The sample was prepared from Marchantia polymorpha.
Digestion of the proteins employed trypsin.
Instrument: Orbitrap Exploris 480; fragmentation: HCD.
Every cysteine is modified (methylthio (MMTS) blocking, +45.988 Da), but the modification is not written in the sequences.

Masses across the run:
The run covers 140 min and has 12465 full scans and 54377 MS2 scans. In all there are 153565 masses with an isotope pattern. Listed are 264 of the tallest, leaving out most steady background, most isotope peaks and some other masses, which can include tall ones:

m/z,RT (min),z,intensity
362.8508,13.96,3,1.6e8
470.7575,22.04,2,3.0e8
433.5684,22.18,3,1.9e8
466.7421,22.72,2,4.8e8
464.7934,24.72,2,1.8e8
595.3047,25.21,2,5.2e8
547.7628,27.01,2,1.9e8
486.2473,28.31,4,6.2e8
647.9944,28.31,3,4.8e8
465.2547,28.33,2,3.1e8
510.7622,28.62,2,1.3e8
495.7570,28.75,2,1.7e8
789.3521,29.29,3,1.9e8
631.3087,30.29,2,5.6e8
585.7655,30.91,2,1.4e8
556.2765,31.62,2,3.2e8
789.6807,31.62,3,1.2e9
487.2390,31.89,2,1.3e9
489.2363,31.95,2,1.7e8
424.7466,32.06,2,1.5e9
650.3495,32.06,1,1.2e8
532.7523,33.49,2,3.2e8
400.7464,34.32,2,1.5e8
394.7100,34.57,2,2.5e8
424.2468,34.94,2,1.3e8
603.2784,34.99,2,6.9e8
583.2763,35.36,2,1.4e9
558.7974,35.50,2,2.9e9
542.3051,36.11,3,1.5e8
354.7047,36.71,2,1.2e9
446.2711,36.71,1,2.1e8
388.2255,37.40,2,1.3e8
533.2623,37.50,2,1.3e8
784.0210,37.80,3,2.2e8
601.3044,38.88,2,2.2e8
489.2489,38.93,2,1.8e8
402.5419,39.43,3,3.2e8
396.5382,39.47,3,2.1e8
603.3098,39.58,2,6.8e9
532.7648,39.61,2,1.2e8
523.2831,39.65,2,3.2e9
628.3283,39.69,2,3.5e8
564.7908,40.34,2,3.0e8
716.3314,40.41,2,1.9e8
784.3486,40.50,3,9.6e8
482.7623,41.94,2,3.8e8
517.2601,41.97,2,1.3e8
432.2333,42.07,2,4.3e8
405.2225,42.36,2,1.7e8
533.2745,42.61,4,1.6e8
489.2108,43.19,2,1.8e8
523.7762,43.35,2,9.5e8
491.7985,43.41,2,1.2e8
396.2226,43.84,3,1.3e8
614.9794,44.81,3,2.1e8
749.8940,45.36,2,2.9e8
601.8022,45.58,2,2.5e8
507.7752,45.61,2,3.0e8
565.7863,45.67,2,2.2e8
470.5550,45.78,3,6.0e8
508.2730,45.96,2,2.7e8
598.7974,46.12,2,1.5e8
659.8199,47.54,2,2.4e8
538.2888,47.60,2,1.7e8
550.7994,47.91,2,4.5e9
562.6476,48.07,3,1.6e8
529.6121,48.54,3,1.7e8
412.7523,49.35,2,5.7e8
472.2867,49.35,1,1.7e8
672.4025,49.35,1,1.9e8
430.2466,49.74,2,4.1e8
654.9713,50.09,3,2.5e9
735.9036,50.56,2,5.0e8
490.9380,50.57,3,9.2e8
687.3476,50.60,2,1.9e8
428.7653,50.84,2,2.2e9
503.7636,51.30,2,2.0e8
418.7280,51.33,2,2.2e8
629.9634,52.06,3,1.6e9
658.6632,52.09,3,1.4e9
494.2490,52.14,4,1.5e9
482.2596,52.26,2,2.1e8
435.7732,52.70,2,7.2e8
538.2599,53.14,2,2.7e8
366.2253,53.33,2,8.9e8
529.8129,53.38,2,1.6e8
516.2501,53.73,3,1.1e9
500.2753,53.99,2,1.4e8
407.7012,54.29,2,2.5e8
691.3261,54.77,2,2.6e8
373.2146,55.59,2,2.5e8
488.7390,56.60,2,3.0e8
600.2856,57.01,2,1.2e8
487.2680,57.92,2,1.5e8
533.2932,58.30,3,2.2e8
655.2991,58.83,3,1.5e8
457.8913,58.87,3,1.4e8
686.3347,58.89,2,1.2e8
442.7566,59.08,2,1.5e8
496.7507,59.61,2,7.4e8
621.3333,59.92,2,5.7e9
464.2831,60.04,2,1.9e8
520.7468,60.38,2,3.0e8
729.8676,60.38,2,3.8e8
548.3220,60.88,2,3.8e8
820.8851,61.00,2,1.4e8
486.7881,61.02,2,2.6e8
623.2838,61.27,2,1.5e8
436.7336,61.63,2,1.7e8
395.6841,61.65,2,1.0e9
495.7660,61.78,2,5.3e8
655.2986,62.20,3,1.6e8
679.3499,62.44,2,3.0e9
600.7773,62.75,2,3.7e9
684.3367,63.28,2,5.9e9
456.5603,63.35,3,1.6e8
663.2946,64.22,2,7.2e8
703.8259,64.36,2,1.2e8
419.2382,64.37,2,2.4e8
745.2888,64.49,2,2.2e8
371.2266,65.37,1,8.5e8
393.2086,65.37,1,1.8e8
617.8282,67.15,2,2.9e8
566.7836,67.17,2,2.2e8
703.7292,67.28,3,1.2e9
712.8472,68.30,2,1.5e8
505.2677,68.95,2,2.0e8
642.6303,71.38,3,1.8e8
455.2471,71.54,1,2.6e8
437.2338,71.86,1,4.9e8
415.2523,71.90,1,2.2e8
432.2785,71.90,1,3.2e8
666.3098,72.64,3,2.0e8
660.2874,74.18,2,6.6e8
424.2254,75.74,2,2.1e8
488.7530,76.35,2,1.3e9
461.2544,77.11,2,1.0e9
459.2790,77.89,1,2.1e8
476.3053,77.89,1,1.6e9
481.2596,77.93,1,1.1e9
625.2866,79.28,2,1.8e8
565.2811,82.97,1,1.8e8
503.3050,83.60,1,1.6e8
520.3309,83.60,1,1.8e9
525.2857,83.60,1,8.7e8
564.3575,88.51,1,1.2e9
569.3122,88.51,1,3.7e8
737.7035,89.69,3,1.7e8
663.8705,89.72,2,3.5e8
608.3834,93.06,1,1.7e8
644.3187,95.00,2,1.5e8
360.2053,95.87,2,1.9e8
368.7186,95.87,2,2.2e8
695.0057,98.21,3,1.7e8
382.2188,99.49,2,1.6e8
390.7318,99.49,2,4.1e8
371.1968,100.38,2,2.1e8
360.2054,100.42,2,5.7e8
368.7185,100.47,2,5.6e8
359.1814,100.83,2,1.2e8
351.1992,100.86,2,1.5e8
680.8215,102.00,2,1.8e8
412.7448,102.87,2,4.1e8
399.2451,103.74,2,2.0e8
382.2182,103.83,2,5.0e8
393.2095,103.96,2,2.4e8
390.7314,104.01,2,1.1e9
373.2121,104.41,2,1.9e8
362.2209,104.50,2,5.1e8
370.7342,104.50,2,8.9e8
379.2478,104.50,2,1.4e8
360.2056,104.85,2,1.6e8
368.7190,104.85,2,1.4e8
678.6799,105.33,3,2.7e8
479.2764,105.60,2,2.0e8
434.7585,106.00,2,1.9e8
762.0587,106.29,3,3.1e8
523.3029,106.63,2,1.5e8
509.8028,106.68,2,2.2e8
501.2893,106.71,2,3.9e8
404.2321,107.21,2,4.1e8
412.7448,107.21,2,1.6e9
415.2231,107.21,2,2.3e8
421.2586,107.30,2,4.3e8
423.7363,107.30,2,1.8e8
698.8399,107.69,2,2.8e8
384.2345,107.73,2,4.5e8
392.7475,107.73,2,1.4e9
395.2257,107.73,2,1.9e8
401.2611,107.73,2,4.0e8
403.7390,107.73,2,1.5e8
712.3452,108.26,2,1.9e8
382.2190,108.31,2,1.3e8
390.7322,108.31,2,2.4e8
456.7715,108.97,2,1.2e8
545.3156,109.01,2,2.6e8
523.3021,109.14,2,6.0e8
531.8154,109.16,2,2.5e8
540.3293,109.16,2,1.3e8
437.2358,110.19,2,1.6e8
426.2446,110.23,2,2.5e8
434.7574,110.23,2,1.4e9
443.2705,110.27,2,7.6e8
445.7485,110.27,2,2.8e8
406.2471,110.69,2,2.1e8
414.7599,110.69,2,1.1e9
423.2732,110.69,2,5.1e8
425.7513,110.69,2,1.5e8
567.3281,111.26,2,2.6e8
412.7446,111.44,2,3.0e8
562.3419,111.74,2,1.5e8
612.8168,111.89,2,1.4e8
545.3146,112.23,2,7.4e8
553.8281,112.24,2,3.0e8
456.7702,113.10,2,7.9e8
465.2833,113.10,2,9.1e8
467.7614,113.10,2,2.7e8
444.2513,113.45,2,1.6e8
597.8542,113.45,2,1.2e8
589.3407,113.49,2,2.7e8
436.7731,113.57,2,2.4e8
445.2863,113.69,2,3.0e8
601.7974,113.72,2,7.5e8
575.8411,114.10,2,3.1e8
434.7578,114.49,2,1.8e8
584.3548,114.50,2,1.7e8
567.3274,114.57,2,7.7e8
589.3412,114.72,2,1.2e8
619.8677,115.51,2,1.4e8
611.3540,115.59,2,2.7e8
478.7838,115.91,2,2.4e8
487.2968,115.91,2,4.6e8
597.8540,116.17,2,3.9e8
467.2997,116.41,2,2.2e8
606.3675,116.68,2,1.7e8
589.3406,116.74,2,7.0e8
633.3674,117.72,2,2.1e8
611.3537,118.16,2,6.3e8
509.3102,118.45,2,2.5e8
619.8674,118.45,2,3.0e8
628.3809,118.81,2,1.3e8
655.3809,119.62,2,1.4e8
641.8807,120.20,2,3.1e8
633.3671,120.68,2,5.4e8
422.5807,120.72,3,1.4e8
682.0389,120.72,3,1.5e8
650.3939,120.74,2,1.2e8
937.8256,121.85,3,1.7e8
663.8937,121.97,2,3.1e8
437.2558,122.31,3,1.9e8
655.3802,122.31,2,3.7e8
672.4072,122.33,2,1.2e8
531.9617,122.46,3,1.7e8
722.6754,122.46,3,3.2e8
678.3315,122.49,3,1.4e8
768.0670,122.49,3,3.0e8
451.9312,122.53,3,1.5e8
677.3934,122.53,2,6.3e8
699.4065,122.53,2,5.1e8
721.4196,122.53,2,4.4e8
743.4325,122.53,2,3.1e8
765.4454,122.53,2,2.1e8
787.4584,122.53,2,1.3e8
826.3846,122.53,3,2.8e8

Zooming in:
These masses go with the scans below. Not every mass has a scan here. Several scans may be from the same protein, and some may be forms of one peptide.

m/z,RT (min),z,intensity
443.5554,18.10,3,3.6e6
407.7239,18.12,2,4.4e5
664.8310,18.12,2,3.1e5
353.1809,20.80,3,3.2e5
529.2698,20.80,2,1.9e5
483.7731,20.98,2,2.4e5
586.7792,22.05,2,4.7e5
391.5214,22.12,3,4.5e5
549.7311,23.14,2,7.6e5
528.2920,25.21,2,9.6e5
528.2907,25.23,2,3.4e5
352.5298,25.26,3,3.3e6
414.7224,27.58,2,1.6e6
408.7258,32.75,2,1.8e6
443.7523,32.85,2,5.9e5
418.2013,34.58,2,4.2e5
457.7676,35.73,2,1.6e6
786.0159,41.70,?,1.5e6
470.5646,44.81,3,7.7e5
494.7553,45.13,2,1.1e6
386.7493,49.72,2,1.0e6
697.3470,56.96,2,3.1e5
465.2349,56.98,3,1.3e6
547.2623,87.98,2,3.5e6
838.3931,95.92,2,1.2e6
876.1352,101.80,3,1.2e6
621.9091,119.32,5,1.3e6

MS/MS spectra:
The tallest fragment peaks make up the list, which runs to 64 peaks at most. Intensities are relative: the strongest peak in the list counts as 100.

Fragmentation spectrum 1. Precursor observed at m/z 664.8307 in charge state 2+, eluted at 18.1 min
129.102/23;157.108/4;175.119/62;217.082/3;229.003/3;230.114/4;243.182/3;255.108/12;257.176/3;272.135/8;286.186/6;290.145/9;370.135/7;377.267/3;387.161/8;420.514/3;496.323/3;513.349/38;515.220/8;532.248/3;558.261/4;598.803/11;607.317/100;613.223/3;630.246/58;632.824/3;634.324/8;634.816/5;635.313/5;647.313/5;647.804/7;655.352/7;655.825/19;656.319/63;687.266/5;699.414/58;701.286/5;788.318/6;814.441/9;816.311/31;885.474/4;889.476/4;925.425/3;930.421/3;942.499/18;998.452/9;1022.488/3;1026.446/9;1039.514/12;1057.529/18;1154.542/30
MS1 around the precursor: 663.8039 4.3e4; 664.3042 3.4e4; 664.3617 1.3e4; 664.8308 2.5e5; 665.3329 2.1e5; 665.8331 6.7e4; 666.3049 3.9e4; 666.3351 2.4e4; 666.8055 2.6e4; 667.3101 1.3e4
Peptide: DRDGADGEPIKR, high
Ion assignments: y(1)+ = 175.119, y(4)+ = 513.349, y(6)+ = 699.414, y(7)+ = 814.441, y(8)+ = 885.474, y(9)+ = 942.499, y(10)+ = 1057.529, y(11)++ = 607.317, b(2)+ = 272.135, b(3)+ = 387.161, b(5)+ = 515.220, b(6)+ = 630.246, b(7)+ = 687.266, b(8)+ = 816.311, b(10)+ = 1026.446, b(11)+ = 1154.542, y(1)-H2O+ = 157.108, y(2)-NH3+ = 286.186, y(4)-NH3+ = 496.323, y(10)-H2O+ = 1039.514, y(11)-NH3++ = 598.803, b(2)-NH3+ = 255.108, b(3)-NH3+ = 370.135, b(6)-NH3+ = 613.223, a(8)+ = 788.318, a(10)+ = 998.452, precursor-H2O++ = 655.825, precursor-NH3++ = 656.319

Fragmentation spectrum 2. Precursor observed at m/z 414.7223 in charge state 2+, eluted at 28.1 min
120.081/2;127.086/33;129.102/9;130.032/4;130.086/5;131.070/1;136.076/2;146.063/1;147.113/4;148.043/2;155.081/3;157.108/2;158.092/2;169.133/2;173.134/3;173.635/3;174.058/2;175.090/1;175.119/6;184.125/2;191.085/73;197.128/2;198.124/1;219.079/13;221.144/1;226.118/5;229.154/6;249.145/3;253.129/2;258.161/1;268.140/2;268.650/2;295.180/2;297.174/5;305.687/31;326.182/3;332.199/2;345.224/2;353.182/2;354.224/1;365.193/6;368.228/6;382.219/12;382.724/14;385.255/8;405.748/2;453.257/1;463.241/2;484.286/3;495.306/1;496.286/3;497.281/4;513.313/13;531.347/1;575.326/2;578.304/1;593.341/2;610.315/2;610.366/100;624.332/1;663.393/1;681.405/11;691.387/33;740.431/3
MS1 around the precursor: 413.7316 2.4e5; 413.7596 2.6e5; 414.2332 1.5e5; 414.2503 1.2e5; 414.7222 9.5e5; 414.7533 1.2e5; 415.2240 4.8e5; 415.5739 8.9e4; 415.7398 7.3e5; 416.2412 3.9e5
Peptide: M(+15.99)APQRPL, high
Ion assignments: y(2)+ = 229.154, y(3)+ = 385.255, y(4)+ = 513.313, y(5)+ = 610.366, y(5)++ = 305.687, y(6)+ = 681.405, b(2)+ = 219.079, y(3)-NH3+ = 368.228, y(4)-H2O+ = 495.306, y(4)-NH3+ = 496.286, y(5)-NH3+ = 593.341, y(5)-NH3++ = 297.174, b(2)-CH4SO+ = 155.081, a(2)+ = 191.085, precursor-CH4SO++ = 382.724, internal PQ-CO = 198.124, internal PQ = 226.118, internal PQR = 382.219, internal APQR = 453.257

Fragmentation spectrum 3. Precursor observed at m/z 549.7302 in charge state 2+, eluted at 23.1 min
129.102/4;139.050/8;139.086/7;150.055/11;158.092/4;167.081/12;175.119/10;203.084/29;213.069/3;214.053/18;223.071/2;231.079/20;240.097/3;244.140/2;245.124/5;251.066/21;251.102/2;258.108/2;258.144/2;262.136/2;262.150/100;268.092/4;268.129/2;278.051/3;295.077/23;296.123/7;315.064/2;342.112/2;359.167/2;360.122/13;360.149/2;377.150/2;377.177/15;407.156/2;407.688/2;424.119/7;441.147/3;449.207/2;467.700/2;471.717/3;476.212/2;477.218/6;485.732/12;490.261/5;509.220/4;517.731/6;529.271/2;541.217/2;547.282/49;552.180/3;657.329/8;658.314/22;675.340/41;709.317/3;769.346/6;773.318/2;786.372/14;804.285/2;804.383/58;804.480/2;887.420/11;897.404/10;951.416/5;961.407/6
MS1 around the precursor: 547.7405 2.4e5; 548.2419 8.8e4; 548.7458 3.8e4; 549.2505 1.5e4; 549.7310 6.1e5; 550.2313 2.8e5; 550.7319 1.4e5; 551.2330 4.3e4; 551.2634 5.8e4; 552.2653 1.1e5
Peptide: M(+15.99)M(+15.99)EQGLDSR, high
Ion assignments: y(1)+ = 175.119, y(2)+ = 262.150, y(3)+ = 377.177, y(4)+ = 490.261, y(5)+ = 547.282, y(6)+ = 675.340, y(7)+ = 804.383, y(8)+ = 951.416, y(8)++ = 476.212, b(2)+ = 295.077, b(3)+ = 424.119, b(4)+ = 552.180, y(1)-NH3+ = 158.092, y(2)-H2O+ = 244.140, y(2)-NH3+ = 245.124, y(3)-H2O+ = 359.167, y(3)-NH3+ = 360.149, y(5)-H2O+ = 529.271, y(6)-H2O+ = 657.329, y(6)-NH3+ = 658.314, y(7)-H2O+ = 786.372, y(8)-CH4SO+ = 887.420, y(8)-NH3++ = 467.700, b(2)-CH4SO+ = 231.079, b(3)-CH4SO+ = 360.122, precursor-CH4SO++ = 517.731, precursor-NH3++ = 541.217, internal EQ-H2O = 240.097, internal EQ = 258.108

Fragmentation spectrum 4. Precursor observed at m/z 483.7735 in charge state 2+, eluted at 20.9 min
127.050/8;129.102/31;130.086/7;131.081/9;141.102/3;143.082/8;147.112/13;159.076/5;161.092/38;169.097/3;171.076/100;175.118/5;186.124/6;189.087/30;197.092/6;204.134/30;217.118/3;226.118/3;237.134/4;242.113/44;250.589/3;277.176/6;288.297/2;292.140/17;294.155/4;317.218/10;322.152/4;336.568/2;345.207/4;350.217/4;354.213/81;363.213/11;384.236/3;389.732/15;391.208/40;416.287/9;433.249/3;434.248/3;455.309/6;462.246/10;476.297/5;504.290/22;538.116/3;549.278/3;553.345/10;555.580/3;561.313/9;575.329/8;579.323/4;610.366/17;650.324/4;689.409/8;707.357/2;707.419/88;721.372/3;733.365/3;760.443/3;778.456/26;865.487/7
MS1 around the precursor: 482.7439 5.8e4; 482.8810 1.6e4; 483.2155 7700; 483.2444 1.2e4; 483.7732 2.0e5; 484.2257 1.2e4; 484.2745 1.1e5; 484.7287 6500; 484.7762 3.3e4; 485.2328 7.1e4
Peptide: TSAPGHVIGK, fairly high
Ion assignments: y(1)+ = 147.112, y(2)+ = 204.134, y(3)+ = 317.218, y(4)+ = 416.287, y(5)+ = 553.345, y(5)++ = 277.176, y(6)+ = 610.366, y(7)+ = 707.419, y(7)++ = 354.213, y(8)+ = 778.456, y(8)++ = 389.732, y(9)+ = 865.487, y(9)++ = 433.249, b(2)+ = 189.087, b(7)+ = 650.324, y(1)-H2O+ = 129.102, y(1)-NH3+ = 130.086, y(2)-H2O+ = 186.124, b(2)-H2O+ = 171.076, b(3)-H2O+ = 242.113, a(2)+ = 161.092, internal SA-CO = 131.081, internal AP-CO = 141.102, internal SA = 159.076, internal AP = 169.097, internal APG = 226.118, internal HV = 237.134, internal PGH = 292.140, internal GHV = 294.155, internal HVI = 350.217, internal PGHV = 391.208, internal PGHVI = 504.290, internal PGHVIG = 561.313

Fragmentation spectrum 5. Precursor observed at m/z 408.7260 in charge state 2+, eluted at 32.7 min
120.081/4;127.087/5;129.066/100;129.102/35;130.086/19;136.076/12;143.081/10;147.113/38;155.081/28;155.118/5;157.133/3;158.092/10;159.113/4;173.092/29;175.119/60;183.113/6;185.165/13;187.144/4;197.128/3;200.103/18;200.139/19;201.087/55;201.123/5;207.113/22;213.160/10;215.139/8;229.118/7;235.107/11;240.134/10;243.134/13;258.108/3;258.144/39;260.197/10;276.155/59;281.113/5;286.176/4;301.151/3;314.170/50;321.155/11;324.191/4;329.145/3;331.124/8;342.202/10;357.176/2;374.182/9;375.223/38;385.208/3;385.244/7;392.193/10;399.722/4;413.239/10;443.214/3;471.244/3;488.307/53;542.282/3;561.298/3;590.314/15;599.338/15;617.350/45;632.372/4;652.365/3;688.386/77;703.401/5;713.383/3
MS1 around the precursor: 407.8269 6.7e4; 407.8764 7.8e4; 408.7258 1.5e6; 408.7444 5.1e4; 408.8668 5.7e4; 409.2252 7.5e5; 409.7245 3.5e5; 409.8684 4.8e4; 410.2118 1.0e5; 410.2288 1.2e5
Peptide: GAAELVEK, high
Ion assignments: y(1)+ = 147.113, y(2)+ = 276.155, y(3)+ = 375.223, y(4)+ = 488.307, y(5)+ = 617.350, y(6)+ = 688.386, b(2)+ = 129.066, b(3)+ = 200.103, b(4)+ = 329.145, y(1)-H2O+ = 129.102, y(1)-NH3+ = 130.086, y(2)-H2O+ = 258.144, y(5)-H2O+ = 599.338, a(4)+ = 301.151, precursor-H2O++ = 399.722, internal AA = 143.081, internal AE-CO = 173.092, internal LV-CO = 185.165, internal AE = 201.087, internal VE-CO = 201.123, internal LV = 213.160, internal EL-CO = 215.139, internal VE = 229.118, internal EL = 243.134, internal AEL = 314.170, internal ELV-H2O = 324.191, internal ELV = 342.202, internal AAEL = 385.208, internal AELV = 413.239, internal ELVE = 471.244

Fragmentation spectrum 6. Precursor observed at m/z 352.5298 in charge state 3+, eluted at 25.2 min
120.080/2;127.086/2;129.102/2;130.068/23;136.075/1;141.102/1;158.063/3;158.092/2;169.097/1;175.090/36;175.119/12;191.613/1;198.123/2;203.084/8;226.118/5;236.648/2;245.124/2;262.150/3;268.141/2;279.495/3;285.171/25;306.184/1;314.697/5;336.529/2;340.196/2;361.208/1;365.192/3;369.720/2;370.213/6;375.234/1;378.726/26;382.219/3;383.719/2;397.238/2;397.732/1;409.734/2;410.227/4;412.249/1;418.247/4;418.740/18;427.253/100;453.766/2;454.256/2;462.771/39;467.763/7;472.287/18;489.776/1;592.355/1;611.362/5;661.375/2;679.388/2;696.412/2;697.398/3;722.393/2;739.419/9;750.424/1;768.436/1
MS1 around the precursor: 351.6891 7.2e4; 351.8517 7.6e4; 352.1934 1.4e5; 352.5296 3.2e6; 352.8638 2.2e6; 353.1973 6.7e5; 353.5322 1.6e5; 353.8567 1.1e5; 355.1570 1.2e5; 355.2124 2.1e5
Peptide: MAPQRPLSR, high
Ion assignments: y(1)+ = 175.119, y(2)+ = 262.150, y(3)+ = 375.234, y(4)+ = 472.287, y(4)++ = 236.648, y(5)++ = 314.697, y(6)++ = 378.726, y(7)++ = 427.253, y(7)+++ = 285.171, y(8)++ = 462.771, b(2)+ = 203.084, y(1)-NH3+ = 158.092, y(2)-NH3+ = 245.124, y(5)-NH3+ = 611.362, y(5)-NH3++ = 306.184, y(6)-NH3+ = 739.419, y(6)-H2O++ = 369.720, y(6)-NH3++ = 370.213, y(7)-H2O++ = 418.247, y(7)-NH3++ = 418.740, y(8)-H2O++ = 453.766, y(8)-NH3++ = 454.256, a(2)+ = 175.090, internal AP-CO = 141.102, internal AP = 169.097, internal PQ-CO = 198.123, internal PQ = 226.118, internal PQR = 382.219, internal PQRPL = 592.355, internal PQRPLS = 679.388

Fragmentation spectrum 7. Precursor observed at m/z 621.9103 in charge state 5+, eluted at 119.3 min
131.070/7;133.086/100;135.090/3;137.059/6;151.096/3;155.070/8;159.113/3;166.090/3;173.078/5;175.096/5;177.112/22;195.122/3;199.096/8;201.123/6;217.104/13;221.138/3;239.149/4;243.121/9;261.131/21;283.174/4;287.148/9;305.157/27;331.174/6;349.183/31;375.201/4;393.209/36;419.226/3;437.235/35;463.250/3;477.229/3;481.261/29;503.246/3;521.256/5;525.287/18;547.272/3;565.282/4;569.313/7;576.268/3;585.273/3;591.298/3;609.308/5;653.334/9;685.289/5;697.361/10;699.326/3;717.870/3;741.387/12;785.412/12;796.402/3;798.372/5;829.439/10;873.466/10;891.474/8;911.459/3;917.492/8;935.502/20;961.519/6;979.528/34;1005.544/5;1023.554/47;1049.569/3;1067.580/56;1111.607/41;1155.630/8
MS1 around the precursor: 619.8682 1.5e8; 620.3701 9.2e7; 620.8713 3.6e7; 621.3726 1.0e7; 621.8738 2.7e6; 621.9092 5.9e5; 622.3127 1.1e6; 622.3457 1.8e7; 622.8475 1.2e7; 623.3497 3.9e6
Peptide: IFHSGPLLHQGYTASVDIEELLEDHER, low
Ion assignments: y(5)+ = 685.289, y(6)+ = 798.372, y(7)+ = 911.459, y(9)++ = 585.273, y(11)++ = 699.326, y(9)-H2O++ = 576.268, b(15)-H2O++ = 796.402

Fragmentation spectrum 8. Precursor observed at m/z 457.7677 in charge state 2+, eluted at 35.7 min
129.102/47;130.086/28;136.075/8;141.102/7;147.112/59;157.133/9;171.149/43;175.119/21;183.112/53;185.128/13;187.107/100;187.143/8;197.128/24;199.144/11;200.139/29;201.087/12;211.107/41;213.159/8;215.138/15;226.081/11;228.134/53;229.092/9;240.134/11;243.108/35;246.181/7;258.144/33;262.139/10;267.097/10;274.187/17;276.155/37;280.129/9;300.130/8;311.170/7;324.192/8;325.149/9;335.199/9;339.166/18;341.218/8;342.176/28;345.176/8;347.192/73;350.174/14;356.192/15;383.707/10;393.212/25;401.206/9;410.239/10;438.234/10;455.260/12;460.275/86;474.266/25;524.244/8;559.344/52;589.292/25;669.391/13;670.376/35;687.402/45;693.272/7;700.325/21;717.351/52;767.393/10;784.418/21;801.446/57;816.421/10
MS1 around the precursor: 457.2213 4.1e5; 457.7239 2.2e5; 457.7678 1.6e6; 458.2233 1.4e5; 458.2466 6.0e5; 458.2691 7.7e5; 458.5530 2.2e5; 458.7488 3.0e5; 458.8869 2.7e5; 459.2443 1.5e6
Peptide: LNQVLAEK, high
Ion assignments: y(1)+ = 147.112, y(2)+ = 276.155, y(3)+ = 347.192, y(4)+ = 460.275, y(5)+ = 559.344, y(6)+ = 687.402, y(7)+ = 801.446, b(2)+ = 228.134, b(3)+ = 356.192, b(4)+ = 455.260, y(1)-H2O+ = 129.102, y(1)-NH3+ = 130.086, y(2)-H2O+ = 258.144, y(6)-H2O+ = 669.391, y(6)-NH3+ = 670.376, y(6)-H2O++ = 335.199, y(7)-NH3+ = 784.418, b(2)-NH3+ = 211.107, b(3)-NH3+ = 339.166, b(4)-NH3+ = 438.234, a(2)+ = 200.139, internal LA-CO = 157.133, internal LA = 185.128, internal AE = 201.087, internal VL = 213.159, internal NQ = 243.108, internal QVL = 341.218, internal NQV = 342.176

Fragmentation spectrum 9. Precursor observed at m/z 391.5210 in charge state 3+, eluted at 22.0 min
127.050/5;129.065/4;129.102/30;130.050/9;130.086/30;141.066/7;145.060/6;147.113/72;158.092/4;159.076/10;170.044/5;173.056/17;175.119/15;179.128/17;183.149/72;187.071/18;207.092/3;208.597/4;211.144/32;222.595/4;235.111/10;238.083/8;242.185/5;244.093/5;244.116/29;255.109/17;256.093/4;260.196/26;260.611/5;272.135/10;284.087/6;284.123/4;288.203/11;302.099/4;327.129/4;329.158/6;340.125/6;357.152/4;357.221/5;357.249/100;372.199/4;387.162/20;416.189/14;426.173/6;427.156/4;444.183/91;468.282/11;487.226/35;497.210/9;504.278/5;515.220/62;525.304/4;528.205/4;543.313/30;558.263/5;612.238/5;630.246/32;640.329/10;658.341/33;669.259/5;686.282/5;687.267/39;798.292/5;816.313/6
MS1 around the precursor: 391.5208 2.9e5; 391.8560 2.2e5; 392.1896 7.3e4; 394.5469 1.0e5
Against scan 1, this peptide measures about 156.11 Da lighter. Recurring here: scan 1's b(2)+, b(3)+, b(5)+, b(6)+, b(7)+ and b(8)+. Moved by the same mass: that scan's y(4)+ to 357.249 (y(3)+ here), y(6)+ to 543.313 (y(5)+ here), y(7)+ to 658.341 (y(6)+ here).
Peptide: DRDGADGEPIK, high
Ion assignments: y(1)+ = 147.113, y(2)+ = 260.196, y(3)+ = 357.249, y(3)++ = 179.128, y(5)+ = 543.313, y(6)+ = 658.341, b(2)+ = 272.135, b(3)+ = 387.162, b(4)+ = 444.183, b(4)++ = 222.595, b(5)+ = 515.220, b(6)+ = 630.246, b(7)+ = 687.267, b(8)+ = 816.313, y(1)-H2O+ = 129.102, y(1)-NH3+ = 130.086, y(2)-H2O+ = 242.185, y(4)-H2O+ = 468.282, y(5)-H2O+ = 525.304, y(6)-H2O+ = 640.329, b(2)-NH3+ = 255.109, b(4)-H2O+ = 426.173, b(4)-NH3+ = 427.156, b(5)-H2O+ = 497.210, b(6)-H2O+ = 612.238, b(7)-H2O+ = 669.259, a(4)+ = 416.189, a(5)+ = 487.226, internal GA = 129.065, internal DG-CO = 145.060, internal AD-CO = 159.076, internal DG = 173.056, internal PI-CO = 183.149, internal AD = 187.071, internal PI = 211.144, internal DGA = 244.093, internal DGE-H2O = 284.087, internal GEP = 284.123, internal DGE = 302.099, internal RDG = 329.158

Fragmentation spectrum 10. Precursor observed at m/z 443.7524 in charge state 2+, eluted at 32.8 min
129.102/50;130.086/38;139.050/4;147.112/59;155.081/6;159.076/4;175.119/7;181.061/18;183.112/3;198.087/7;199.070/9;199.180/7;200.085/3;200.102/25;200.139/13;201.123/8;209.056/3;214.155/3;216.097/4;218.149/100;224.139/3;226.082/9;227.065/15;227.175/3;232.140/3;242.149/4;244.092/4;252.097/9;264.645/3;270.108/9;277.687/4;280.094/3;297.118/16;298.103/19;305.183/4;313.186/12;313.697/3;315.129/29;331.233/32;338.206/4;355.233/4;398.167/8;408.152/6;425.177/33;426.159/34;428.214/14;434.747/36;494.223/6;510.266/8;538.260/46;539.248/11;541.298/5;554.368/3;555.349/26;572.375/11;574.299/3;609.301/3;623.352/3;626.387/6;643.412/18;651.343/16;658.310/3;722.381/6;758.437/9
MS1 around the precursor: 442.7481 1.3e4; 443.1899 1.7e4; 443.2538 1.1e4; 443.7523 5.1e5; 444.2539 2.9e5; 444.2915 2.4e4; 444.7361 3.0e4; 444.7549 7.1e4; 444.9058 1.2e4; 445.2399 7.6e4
Peptide: QDAQLIAK, high
Ion assignments: y(1)+ = 147.112, y(2)+ = 218.149, y(3)+ = 331.233, y(5)+ = 572.375, y(6)+ = 643.412, y(7)+ = 758.437, b(2)+ = 244.092, b(3)+ = 315.129, y(1)-H2O+ = 129.102, y(1)-NH3+ = 130.086, y(2)-H2O+ = 200.139, y(2)-NH3+ = 201.123, y(5)-NH3+ = 555.349, y(6)-NH3+ = 626.387, y(6)-NH3++ = 313.697, b(2)-H2O+ = 226.082, b(2)-NH3+ = 227.065, b(3)-H2O+ = 297.118, b(3)-NH3+ = 298.103, b(4)-H2O+ = 425.177, b(4)-NH3+ = 426.159, b(5)-H2O+ = 538.260, b(5)-NH3+ = 539.248, b(6)-H2O+ = 651.343, b(7)-H2O+ = 722.381, a(2)+ = 216.097, precursor-H2O++ = 434.747, internal LI-CO = 199.180, internal AQ = 200.102, internal QL-CO = 214.155, internal LI = 227.175, internal QL = 242.149, internal AQL = 313.186, internal QLI = 355.233, internal DAQL = 428.214

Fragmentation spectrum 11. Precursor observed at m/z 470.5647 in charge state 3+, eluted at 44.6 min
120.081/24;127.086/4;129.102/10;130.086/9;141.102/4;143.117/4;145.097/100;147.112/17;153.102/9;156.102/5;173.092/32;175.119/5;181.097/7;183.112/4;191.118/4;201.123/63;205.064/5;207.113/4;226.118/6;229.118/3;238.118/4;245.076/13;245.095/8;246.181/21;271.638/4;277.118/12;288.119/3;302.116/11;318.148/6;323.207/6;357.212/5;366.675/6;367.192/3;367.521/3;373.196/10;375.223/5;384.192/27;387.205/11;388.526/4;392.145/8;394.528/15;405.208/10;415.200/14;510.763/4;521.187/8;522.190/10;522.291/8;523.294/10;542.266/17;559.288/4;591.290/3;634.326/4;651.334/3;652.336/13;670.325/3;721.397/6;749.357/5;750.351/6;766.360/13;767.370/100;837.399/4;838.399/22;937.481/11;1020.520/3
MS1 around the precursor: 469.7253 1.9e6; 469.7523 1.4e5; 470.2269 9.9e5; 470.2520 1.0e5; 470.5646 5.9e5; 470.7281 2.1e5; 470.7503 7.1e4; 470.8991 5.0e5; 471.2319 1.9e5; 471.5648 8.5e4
Peptide: DIPM(+15.99)GIPQHTER, high
Ion assignments: y(1)+ = 175.119, y(3)+ = 405.208, y(4)+ = 542.266, y(4)++ = 271.638, y(5)+ = 670.325, y(6)+ = 767.370, y(6)++ = 384.192, y(8)+ = 937.481, y(10)++ = 591.290, y(10)+++ = 394.528, b(2)+ = 229.118, y(6)-NH3+ = 750.351, y(9)-CH4SO+ = 1020.520, y(10)-CH4SO++ = 559.288, a(2)+ = 201.123, internal PM(+15.99)G = 302.116, internal M(+15.99)GI = 318.148, internal IPM(+15.99)G = 415.200
Another precursor seems to contribute: TADEFEVK/2 at m/z 469.73, with y(1)+ = 147.112, b(2)+ = 173.092, y(2)+ = 246.181, b(3)+ = 288.119, y(3)+ = 375.223, y(4)+ = 522.291, y(5)+ = 651.334, y(6)+ = 766.360, y(7)+ = 837.399

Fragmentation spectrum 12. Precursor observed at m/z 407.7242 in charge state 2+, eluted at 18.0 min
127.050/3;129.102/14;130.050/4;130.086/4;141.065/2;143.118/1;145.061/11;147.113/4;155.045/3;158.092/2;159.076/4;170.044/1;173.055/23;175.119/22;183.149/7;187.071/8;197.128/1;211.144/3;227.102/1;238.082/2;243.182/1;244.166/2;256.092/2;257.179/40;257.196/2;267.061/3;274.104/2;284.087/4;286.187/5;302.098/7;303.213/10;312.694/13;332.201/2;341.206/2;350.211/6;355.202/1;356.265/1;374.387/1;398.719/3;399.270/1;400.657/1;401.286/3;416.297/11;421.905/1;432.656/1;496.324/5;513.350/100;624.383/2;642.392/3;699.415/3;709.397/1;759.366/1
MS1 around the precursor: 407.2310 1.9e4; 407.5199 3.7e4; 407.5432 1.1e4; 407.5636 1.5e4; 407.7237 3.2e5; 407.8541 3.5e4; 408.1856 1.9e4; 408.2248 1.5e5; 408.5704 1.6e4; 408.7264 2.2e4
Relative to scan 1, the neutral mass is about 514.21 Da lighter. The two peak together, so the shorter may have broken off the longer in the ion source. The peaks in common include scan 1's y(1)+, y(4)+ and y(6)+. Moved by the same mass, divided by the ion's charge: that scan's b(7)+ to 173.055 (b(2)+ here), b(8)+ to 302.098 (b(3)+ here), y(11)++ to 350.211 (y(6)++ here).
Peptide: DGEPIKR, high
Ion assignments: y(1)+ = 175.119, y(2)+ = 303.213, y(3)+ = 416.297, y(4)+ = 513.350, y(4)++ = 257.179, y(5)+ = 642.392, y(6)+ = 699.415, y(6)++ = 350.211, b(2)+ = 173.055, b(3)+ = 302.098, y(1)-NH3+ = 158.092, y(2)-NH3+ = 286.187, y(3)-NH3+ = 399.270, y(4)-NH3+ = 496.324, y(5)-H2O+ = 624.383, y(5)-H2O++ = 312.694, y(6)-H2O++ = 341.206, b(2)-H2O+ = 155.045, b(3)-H2O+ = 284.087, a(2)+ = 145.061, a(3)+ = 274.104, precursor-H2O++ = 398.719, internal GE-CO = 159.076, internal PI-CO = 183.149, internal GE = 187.071, internal PI = 211.144, internal EP = 227.102

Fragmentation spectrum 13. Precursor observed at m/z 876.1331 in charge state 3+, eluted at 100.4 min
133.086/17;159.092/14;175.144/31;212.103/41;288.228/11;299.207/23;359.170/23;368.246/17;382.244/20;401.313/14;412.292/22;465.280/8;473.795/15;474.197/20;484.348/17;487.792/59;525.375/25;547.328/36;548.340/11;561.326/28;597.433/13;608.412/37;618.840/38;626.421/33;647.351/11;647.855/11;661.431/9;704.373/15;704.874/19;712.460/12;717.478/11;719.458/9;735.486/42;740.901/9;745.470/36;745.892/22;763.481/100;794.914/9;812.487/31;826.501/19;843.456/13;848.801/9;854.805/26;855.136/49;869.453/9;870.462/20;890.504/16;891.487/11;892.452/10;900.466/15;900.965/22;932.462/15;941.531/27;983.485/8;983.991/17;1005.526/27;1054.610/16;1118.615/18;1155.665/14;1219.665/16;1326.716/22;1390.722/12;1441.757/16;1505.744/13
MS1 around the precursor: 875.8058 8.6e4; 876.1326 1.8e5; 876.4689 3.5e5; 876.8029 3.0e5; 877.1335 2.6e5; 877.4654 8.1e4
Peptide: none found

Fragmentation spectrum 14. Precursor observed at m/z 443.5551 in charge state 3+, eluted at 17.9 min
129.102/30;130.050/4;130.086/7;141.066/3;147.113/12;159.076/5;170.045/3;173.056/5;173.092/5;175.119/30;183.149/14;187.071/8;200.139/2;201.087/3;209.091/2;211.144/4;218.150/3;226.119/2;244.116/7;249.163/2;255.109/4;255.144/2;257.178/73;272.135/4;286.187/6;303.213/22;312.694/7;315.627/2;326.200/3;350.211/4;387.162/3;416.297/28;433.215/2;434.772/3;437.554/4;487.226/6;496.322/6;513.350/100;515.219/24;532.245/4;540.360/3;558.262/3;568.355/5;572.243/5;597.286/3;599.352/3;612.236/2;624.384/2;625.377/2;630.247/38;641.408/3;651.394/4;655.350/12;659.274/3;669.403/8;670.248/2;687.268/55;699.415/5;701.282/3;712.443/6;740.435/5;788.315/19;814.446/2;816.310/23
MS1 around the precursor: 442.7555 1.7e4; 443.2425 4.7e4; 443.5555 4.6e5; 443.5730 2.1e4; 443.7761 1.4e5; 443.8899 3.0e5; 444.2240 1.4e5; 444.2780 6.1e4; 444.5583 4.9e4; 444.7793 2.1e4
The same neutral mass as scan 1, at another charge and at about the same time. Shared peaks include scan 1's b(5)+, b(6)+, b(7)+, b(8)+, y(1)+, y(4)+, y(6)+ and y(7)+.
Peptide: DRDGADGEPIKR, high
Ion assignments: y(1)+ = 175.119, y(2)+ = 303.213, y(3)+ = 416.297, y(4)+ = 513.350, y(4)++ = 257.178, y(6)+ = 699.415, y(6)++ = 350.211, y(7)+ = 814.446, b(2)+ = 272.135, b(3)+ = 387.162, b(5)+ = 515.219, b(6)+ = 630.247, b(6)++ = 315.627, b(7)+ = 687.268, b(8)+ = 816.310, y(2)-NH3+ = 286.187, y(3)-NH3++ = 200.139, y(4)-NH3+ = 496.322, y(5)-H2O+ = 624.384, y(5)-H2O++ = 312.694, b(2)-NH3+ = 255.109, b(6)-H2O+ = 612.236, b(7)-NH3+ = 670.248, a(5)+ = 487.226, a(7)+ = 659.274, a(8)+ = 788.315, precursor-H2O+++ = 437.554, internal AD-CO = 159.076, internal DG = 173.056, internal PI-CO = 183.149, internal AD = 187.071, internal PI = 211.144

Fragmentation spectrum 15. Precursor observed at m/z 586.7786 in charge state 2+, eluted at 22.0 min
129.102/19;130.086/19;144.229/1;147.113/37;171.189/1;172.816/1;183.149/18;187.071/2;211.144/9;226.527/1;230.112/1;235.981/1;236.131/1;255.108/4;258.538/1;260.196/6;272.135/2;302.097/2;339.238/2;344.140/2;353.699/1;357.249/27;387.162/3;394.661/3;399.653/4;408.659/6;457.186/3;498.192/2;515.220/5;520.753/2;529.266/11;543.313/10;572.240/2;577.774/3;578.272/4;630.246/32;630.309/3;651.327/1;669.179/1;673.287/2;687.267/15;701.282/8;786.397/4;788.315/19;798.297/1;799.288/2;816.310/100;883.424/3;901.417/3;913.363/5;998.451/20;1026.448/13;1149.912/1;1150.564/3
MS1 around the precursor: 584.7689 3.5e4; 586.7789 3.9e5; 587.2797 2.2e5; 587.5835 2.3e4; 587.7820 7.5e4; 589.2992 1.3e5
The same neutral mass as scan 9, in a different charge state and at about the same time. The peaks in common include that scan's b(5)+, b(6)+, b(7)+, b(8)+, y(1)+, y(2)+, y(3)+ and y(5)+.
Peptide: DRDGADGEPIK, high
Ion assignments: y(1)+ = 147.113, y(2)+ = 260.196, y(3)+ = 357.249, y(5)+ = 543.313, y(8)+ = 786.397, y(9)+ = 901.417, y(10)++ = 529.266, b(2)+ = 272.135, b(3)+ = 387.162, b(5)+ = 515.220, b(6)+ = 630.246, b(7)+ = 687.267, b(7)++ = 344.140, b(8)+ = 816.310, b(8)++ = 408.659, b(9)+ = 913.363, b(9)++ = 457.186, b(10)+ = 1026.448, y(1)-H2O+ = 129.102, y(1)-NH3+ = 130.086, y(3)-H2O+ = 339.238, y(10)-NH3++ = 520.753, b(2)-NH3+ = 255.108, b(5)-NH3+ = 498.192, b(8)-H2O+ = 798.297, b(8)-NH3+ = 799.288, b(8)-H2O++ = 399.653, a(8)+ = 788.315, a(10)+ = 998.451, precursor-H2O++ = 577.774, precursor-NH3++ = 578.272, internal PI-CO = 183.149, internal AD = 187.071, internal PI = 211.144, internal DGE = 302.097

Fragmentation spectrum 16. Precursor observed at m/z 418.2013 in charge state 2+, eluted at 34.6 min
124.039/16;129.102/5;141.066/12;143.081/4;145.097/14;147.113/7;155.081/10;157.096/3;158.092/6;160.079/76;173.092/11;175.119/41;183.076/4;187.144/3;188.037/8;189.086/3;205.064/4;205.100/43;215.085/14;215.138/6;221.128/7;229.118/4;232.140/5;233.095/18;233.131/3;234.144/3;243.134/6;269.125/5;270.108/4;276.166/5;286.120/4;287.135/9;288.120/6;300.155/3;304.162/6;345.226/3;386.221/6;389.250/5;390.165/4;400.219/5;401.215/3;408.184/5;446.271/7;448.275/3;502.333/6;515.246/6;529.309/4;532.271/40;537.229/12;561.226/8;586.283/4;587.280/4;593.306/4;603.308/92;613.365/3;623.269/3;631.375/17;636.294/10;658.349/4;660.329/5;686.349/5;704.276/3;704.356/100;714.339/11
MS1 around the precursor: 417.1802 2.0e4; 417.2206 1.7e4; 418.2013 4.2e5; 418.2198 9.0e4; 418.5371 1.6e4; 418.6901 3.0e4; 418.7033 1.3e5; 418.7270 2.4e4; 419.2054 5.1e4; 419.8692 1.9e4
Peptide: MTADLER, fairly high
Ion assignments: y(1)+ = 175.119, y(2)+ = 304.162, y(4)+ = 532.271, y(5)+ = 603.308, y(6)+ = 704.356, b(2)+ = 233.095, y(1)-NH3+ = 158.092, y(2)-NH3+ = 287.135, y(3)-NH3+ = 400.219, y(4)-NH3+ = 515.246, y(5)-NH3+ = 586.283, y(6)-H2O+ = 686.349, b(2)-H2O+ = 215.085, b(3)-H2O+ = 286.120, a(2)+ = 205.100, internal TA-CO = 145.097, internal TA-H2O = 155.081, internal TA = 173.092, internal LE-CO = 215.138, internal DL = 229.118, internal LE = 243.134, internal TAD-H2O = 270.108, internal TAD = 288.120, internal ADL = 300.155

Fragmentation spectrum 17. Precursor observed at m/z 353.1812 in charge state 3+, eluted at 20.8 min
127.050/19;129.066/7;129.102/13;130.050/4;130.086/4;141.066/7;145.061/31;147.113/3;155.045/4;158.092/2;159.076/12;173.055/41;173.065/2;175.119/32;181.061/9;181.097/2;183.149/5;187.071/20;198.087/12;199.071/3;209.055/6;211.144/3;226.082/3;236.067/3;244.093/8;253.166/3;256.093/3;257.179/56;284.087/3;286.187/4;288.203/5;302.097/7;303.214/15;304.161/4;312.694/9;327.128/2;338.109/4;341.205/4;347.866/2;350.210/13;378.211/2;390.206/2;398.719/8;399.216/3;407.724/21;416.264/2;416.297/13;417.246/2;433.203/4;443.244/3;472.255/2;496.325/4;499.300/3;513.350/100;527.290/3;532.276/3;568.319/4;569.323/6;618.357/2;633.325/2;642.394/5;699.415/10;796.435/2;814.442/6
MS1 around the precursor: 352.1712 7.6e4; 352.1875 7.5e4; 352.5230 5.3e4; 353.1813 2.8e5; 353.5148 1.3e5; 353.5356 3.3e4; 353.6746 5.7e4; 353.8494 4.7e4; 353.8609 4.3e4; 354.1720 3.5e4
Against scan 12, this peptide measures about 243.09 Da heavier. Shared peaks include scan 12's y(1)+, y(2)+, y(3)+, y(4)+, y(4)++, y(5)+, y(6)+ and y(6)++.
Peptide: DGADGEPIKR, high
Ion assignments: y(1)+ = 175.119, y(2)+ = 303.214, y(3)+ = 416.297, y(4)+ = 513.350, y(4)++ = 257.179, y(5)+ = 642.394, y(6)+ = 699.415, y(6)++ = 350.210, y(7)+ = 814.442, y(7)++ = 407.724, y(8)++ = 443.244, b(2)+ = 173.055, b(3)+ = 244.093, y(1)-NH3+ = 158.092, y(2)-NH3+ = 286.187, y(4)-NH3+ = 496.325, y(5)-H2O++ = 312.694, y(6)-H2O++ = 341.205, y(7)-H2O+ = 796.435, y(7)-H2O++ = 398.719, b(2)-H2O+ = 155.045, b(3)-H2O+ = 226.082, b(9)-H2O++ = 433.203, a(2)+ = 145.061, internal GA = 129.066, internal AD-CO = 159.076, internal PI-CO = 183.149, internal AD = 187.071, internal PI = 211.144, internal DGE-H2O = 284.087, internal DGE = 302.097

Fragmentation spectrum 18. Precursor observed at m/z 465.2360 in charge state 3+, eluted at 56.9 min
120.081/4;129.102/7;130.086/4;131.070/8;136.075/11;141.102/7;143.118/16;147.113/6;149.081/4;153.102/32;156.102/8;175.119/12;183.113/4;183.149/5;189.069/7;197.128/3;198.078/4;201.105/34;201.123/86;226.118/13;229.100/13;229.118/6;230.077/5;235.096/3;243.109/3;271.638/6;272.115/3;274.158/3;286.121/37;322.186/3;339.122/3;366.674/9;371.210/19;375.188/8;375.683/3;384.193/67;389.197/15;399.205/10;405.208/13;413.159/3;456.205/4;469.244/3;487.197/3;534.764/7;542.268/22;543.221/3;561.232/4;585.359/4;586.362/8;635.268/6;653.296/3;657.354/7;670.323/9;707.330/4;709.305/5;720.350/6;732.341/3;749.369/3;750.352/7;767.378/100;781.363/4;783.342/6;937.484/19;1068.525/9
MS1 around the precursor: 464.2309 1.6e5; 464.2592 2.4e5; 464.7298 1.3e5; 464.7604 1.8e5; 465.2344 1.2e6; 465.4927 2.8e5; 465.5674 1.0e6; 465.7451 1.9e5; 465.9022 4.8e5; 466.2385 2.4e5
Against scan 11, this peptide measures about 15.99 Da lighter. The peaks in common include scan 11's y(1)+, y(3)+, y(4)+, y(4)++, y(5)+, y(6)+, y(6)++ and y(8)+. Moved by the same mass, divided by the ion's charge: scan 11's y(10)+++ to 389.197.
Peptide: DIPMGIPQHTER, fairly high
Ion assignments: y(1)+ = 175.119, y(3)+ = 405.208, y(4)+ = 542.268, y(4)++ = 271.638, y(5)+ = 670.323, y(6)+ = 767.378, y(6)++ = 384.193, y(8)+ = 937.484, y(8)++ = 469.244, y(9)+ = 1068.525, y(9)++ = 534.764, y(10)+++ = 389.197, b(2)+ = 229.118, y(5)-NH3+ = 653.296, y(6)-H2O+ = 749.369, y(6)-NH3+ = 750.352, y(6)-H2O++ = 375.188, y(6)-NH3++ = 375.683, a(2)+ = 201.123, internal MG = 189.069, internal PM-CO = 201.105, internal PQ = 226.118, internal PM = 229.100, internal PMG = 286.121, internal IPMG = 399.205

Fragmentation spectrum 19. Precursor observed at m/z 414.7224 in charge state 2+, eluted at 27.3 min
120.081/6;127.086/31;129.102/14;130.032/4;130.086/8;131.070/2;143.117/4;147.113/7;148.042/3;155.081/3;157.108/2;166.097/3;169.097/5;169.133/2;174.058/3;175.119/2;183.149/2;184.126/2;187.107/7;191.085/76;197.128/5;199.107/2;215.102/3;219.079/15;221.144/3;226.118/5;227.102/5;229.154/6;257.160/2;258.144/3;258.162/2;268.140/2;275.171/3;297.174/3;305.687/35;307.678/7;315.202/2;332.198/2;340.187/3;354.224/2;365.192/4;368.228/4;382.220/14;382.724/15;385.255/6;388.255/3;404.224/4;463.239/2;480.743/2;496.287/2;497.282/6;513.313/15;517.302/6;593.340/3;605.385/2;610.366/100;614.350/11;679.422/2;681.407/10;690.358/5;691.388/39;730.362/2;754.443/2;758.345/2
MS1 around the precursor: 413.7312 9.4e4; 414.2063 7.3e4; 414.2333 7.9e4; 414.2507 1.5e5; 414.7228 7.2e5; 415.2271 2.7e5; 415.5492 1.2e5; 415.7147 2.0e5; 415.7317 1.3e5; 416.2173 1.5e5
The same precursor as scan 2. Recurring here: that scan's b(2)+, y(2)+, y(3)+, y(4)+, y(5)+, y(5)++ and y(6)+.
Peptide: M(+15.99)APQRPL, high
Ion assignments: y(2)+ = 229.154, y(3)+ = 385.255, y(4)+ = 513.313, y(4)++ = 257.160, y(5)+ = 610.366, y(5)++ = 305.687, y(6)+ = 681.407, b(2)+ = 219.079, y(3)-NH3+ = 368.228, y(4)-NH3+ = 496.287, y(5)-NH3+ = 593.340, y(5)-NH3++ = 297.174, b(2)-CH4SO+ = 155.081, a(2)+ = 191.085, precursor-CH4SO++ = 382.724, internal AP = 169.097, internal PQ = 226.118, internal PQR = 382.220

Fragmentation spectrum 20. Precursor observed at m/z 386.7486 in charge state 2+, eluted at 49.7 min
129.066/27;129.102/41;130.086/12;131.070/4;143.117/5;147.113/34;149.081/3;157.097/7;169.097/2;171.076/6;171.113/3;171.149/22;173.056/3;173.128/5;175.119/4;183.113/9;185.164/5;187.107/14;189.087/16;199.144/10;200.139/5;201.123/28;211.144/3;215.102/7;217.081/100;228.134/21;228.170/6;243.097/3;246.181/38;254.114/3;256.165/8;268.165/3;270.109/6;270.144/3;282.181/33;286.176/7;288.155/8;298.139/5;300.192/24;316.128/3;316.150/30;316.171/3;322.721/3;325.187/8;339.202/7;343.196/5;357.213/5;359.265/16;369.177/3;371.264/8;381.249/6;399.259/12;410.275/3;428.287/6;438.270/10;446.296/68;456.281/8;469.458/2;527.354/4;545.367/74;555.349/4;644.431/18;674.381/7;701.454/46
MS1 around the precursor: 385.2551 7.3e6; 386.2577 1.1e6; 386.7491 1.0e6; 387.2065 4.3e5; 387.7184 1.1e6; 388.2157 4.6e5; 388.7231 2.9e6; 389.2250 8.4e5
Peptide: AGVVSLVK, high
Ion assignments: y(1)+ = 147.113, y(2)+ = 246.181, y(3)+ = 359.265, y(4)+ = 446.296, y(5)+ = 545.367, y(6)+ = 644.431, y(6)++ = 322.721, y(7)+ = 701.454, b(2)+ = 129.066, b(3)+ = 228.134, y(1)-H2O+ = 129.102, y(1)-NH3+ = 130.086, y(2)-H2O+ = 228.170, y(4)-H2O+ = 428.287, y(5)-H2O+ = 527.354, a(3)+ = 200.139, internal GV = 157.097, internal VS-H2O = 169.097, internal VV-CO = 171.149, internal SL-CO = 173.128, internal SL-H2O = 183.113, internal VS = 187.107, internal VV = 199.144, internal SL = 201.123, internal GVV = 256.165, internal VVS-H2O = 268.165, internal VSL-H2O = 282.181, internal VVS = 286.176, internal VSL = 300.192, internal GVVS = 343.196, internal VVSL = 399.259

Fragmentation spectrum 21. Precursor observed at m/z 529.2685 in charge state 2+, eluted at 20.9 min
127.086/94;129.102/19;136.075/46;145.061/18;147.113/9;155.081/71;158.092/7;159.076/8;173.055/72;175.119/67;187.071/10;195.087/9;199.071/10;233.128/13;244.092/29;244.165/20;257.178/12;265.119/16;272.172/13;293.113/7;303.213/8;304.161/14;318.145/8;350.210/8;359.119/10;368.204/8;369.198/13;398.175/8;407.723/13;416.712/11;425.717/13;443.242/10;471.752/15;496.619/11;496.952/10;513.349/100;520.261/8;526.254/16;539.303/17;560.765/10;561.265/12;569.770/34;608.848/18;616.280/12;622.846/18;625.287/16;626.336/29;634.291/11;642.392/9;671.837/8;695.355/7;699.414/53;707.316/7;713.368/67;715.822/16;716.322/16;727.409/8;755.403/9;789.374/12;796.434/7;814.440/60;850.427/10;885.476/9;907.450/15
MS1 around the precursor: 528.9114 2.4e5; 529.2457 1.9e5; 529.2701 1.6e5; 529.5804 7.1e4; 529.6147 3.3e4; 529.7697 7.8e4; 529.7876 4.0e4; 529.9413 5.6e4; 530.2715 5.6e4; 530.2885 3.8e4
Same neutral mass as scan 17, in a different charge state and at about the same time. Recurring here: scan 17's y(2)+, y(4)+, y(5)+, y(6)+, y(6)++, y(7)+, y(7)++ and y(8)++.
Peptide: DGADGEPIKR, high
Ion assignments: y(1)+ = 175.119, y(2)+ = 303.213, y(4)+ = 513.349, y(5)+ = 642.392, y(6)+ = 699.414, y(6)++ = 350.210, y(7)+ = 814.440, y(7)++ = 407.723, y(8)+ = 885.476, y(8)++ = 443.242, y(9)++ = 471.752, b(2)+ = 173.055, b(3)+ = 244.092, b(4)+ = 359.119, y(1)-NH3+ = 158.092, y(7)-H2O+ = 796.434, a(2)+ = 145.061, precursor-H2O++ = 520.261
Another precursor seems to contribute: GPYESGSGHSSGLGHR/3 at m/z 528.91, with b(2)+ = 155.081, b(3)+ = 318.145, y(3)+ = 369.198, y(5)+ = 539.303, y(6)+ = 626.336, y(7)+ = 713.368, y(8)+ = 850.427, y(9)+ = 907.450

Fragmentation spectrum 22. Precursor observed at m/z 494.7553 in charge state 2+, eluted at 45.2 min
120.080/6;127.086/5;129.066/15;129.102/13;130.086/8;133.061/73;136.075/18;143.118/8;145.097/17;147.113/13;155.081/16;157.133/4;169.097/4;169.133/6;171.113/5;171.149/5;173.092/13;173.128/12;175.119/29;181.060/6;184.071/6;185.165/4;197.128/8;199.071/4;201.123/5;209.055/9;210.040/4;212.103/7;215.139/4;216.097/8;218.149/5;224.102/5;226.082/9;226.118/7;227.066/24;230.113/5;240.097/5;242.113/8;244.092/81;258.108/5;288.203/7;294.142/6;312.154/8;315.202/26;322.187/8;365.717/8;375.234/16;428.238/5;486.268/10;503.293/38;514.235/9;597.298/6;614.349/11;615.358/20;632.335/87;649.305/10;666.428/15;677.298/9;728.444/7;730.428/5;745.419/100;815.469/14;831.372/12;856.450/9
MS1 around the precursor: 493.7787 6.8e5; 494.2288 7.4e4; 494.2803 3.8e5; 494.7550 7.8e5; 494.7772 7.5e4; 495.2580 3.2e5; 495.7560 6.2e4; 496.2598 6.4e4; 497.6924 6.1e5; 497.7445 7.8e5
Peptide: DQIEQSLR, high
Ion assignments: y(1)+ = 175.119, y(2)+ = 288.203, y(3)+ = 375.234, y(4)+ = 503.293, y(5)+ = 632.335, y(6)+ = 745.419, b(2)+ = 244.092, y(4)-NH3+ = 486.268, y(7)-NH3+ = 856.450, y(7)-H2O++ = 428.238, b(2)-H2O+ = 226.082, b(2)-NH3+ = 227.066, a(2)+ = 216.097, internal SL-CO = 173.128, internal SL = 201.123, internal EQ-CO = 230.113, internal EQ-H2O = 240.097, internal EQ = 258.108

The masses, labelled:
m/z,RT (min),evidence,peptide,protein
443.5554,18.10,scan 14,DRDGADGEPIKR,Protein kinase domain-containing protein (A0AAF6B1J6)
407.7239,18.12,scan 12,DGEPIKR,Protein kinase domain-containing protein (A0AAF6B1J6)
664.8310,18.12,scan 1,DRDGADGEPIKR,Protein kinase domain-containing protein (A0AAF6B1J6)
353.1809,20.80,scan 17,DGADGEPIKR,Protein kinase domain-containing protein (A0AAF6B1J6)
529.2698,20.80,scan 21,DGADGEPIKR,Protein kinase domain-containing protein (A0AAF6B1J6)
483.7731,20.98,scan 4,TSAPGHVIGK,Uncharacterized protein (A0A176VWC8)
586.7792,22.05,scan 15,DRDGADGEPIK,Protein kinase domain-containing protein (A0AAF6B1J6)
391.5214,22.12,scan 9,DRDGADGEPIK,Protein kinase domain-containing protein (A0AAF6B1J6)
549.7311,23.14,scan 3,M(+15.99)M(+15.99)EQGLDSR,Protein kinase domain-containing protein (A0AAF6B1J6)
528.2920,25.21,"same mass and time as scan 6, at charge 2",MAPQRPLSR,Protein kinase domain-containing protein (A0AAF6B1J6)
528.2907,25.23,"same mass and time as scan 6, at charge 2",MAPQRPLSR,Protein kinase domain-containing protein (A0AAF6B1J6)
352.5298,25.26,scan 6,MAPQRPLSR,Protein kinase domain-containing protein (A0AAF6B1J6)
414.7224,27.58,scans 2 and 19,M(+15.99)APQRPL,Protein kinase domain-containing protein (A0AAF6B1J6)
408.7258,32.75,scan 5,GAAELVEK,Phospholipid-transporting ATPase (A0A176VNV0)
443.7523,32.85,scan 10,QDAQLIAK,Uncharacterized protein (A0A176VWC8)
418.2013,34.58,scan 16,MTADLER,Uncharacterized protein (A0A176VWC8)
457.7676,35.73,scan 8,LNQVLAEK,Uncharacterized protein (A0A176VWC8)
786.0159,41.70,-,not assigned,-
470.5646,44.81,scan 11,DIPM(+15.99)GIPQHTER,Protein kinase domain-containing protein (A0AAF6B1J6)
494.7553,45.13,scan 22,DQIEQSLR,Uncharacterized protein (A0A176VWC8)
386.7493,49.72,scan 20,AGVVSLVK,Phospholipid-transporting ATPase (A0A176VNV0)
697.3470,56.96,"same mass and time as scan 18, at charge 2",DIPMGIPQHTER,Protein kinase domain-containing protein (A0AAF6B1J6)
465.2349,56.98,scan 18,DIPMGIPQHTER,Protein kinase domain-containing protein (A0AAF6B1J6)
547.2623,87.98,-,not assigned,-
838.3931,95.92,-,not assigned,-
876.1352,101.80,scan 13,not assigned,-
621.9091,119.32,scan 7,IFHSGPLLHQGYTASVDIEELLEDHER (uncertain),"Protein kinase domain-containing protein (A0AAF6B1J6), if the peptide is right"

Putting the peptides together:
- Scans 1, 2, 3, 6, 9, 11, 12, 14, 15, 17, 18, 19 and 21: 8 peptides of Protein kinase domain-containing protein (Mp_3g16650, A0AAF6B1J6). These scans cover residues 583-591, 640-651, 711-722 and 814-822 of its 848 residues. Scan 7 may belong here too.
- Scans 4, 8, 10, 16 and 22: 5 peptides of Uncharacterized protein (AXG93_3217s1250, A0A176VWC8). These scans cover residues 85-92, 161-168, 279-286, 347-356 and 388-394 of its 796 residues.
- Scans 5 and 20: 2 peptides of Phospholipid-transporting ATPase (AXG93_731s1310, A0A176VNV0). These scans cover residues 1073-1080 and 1268-1275 of its 1569 residues.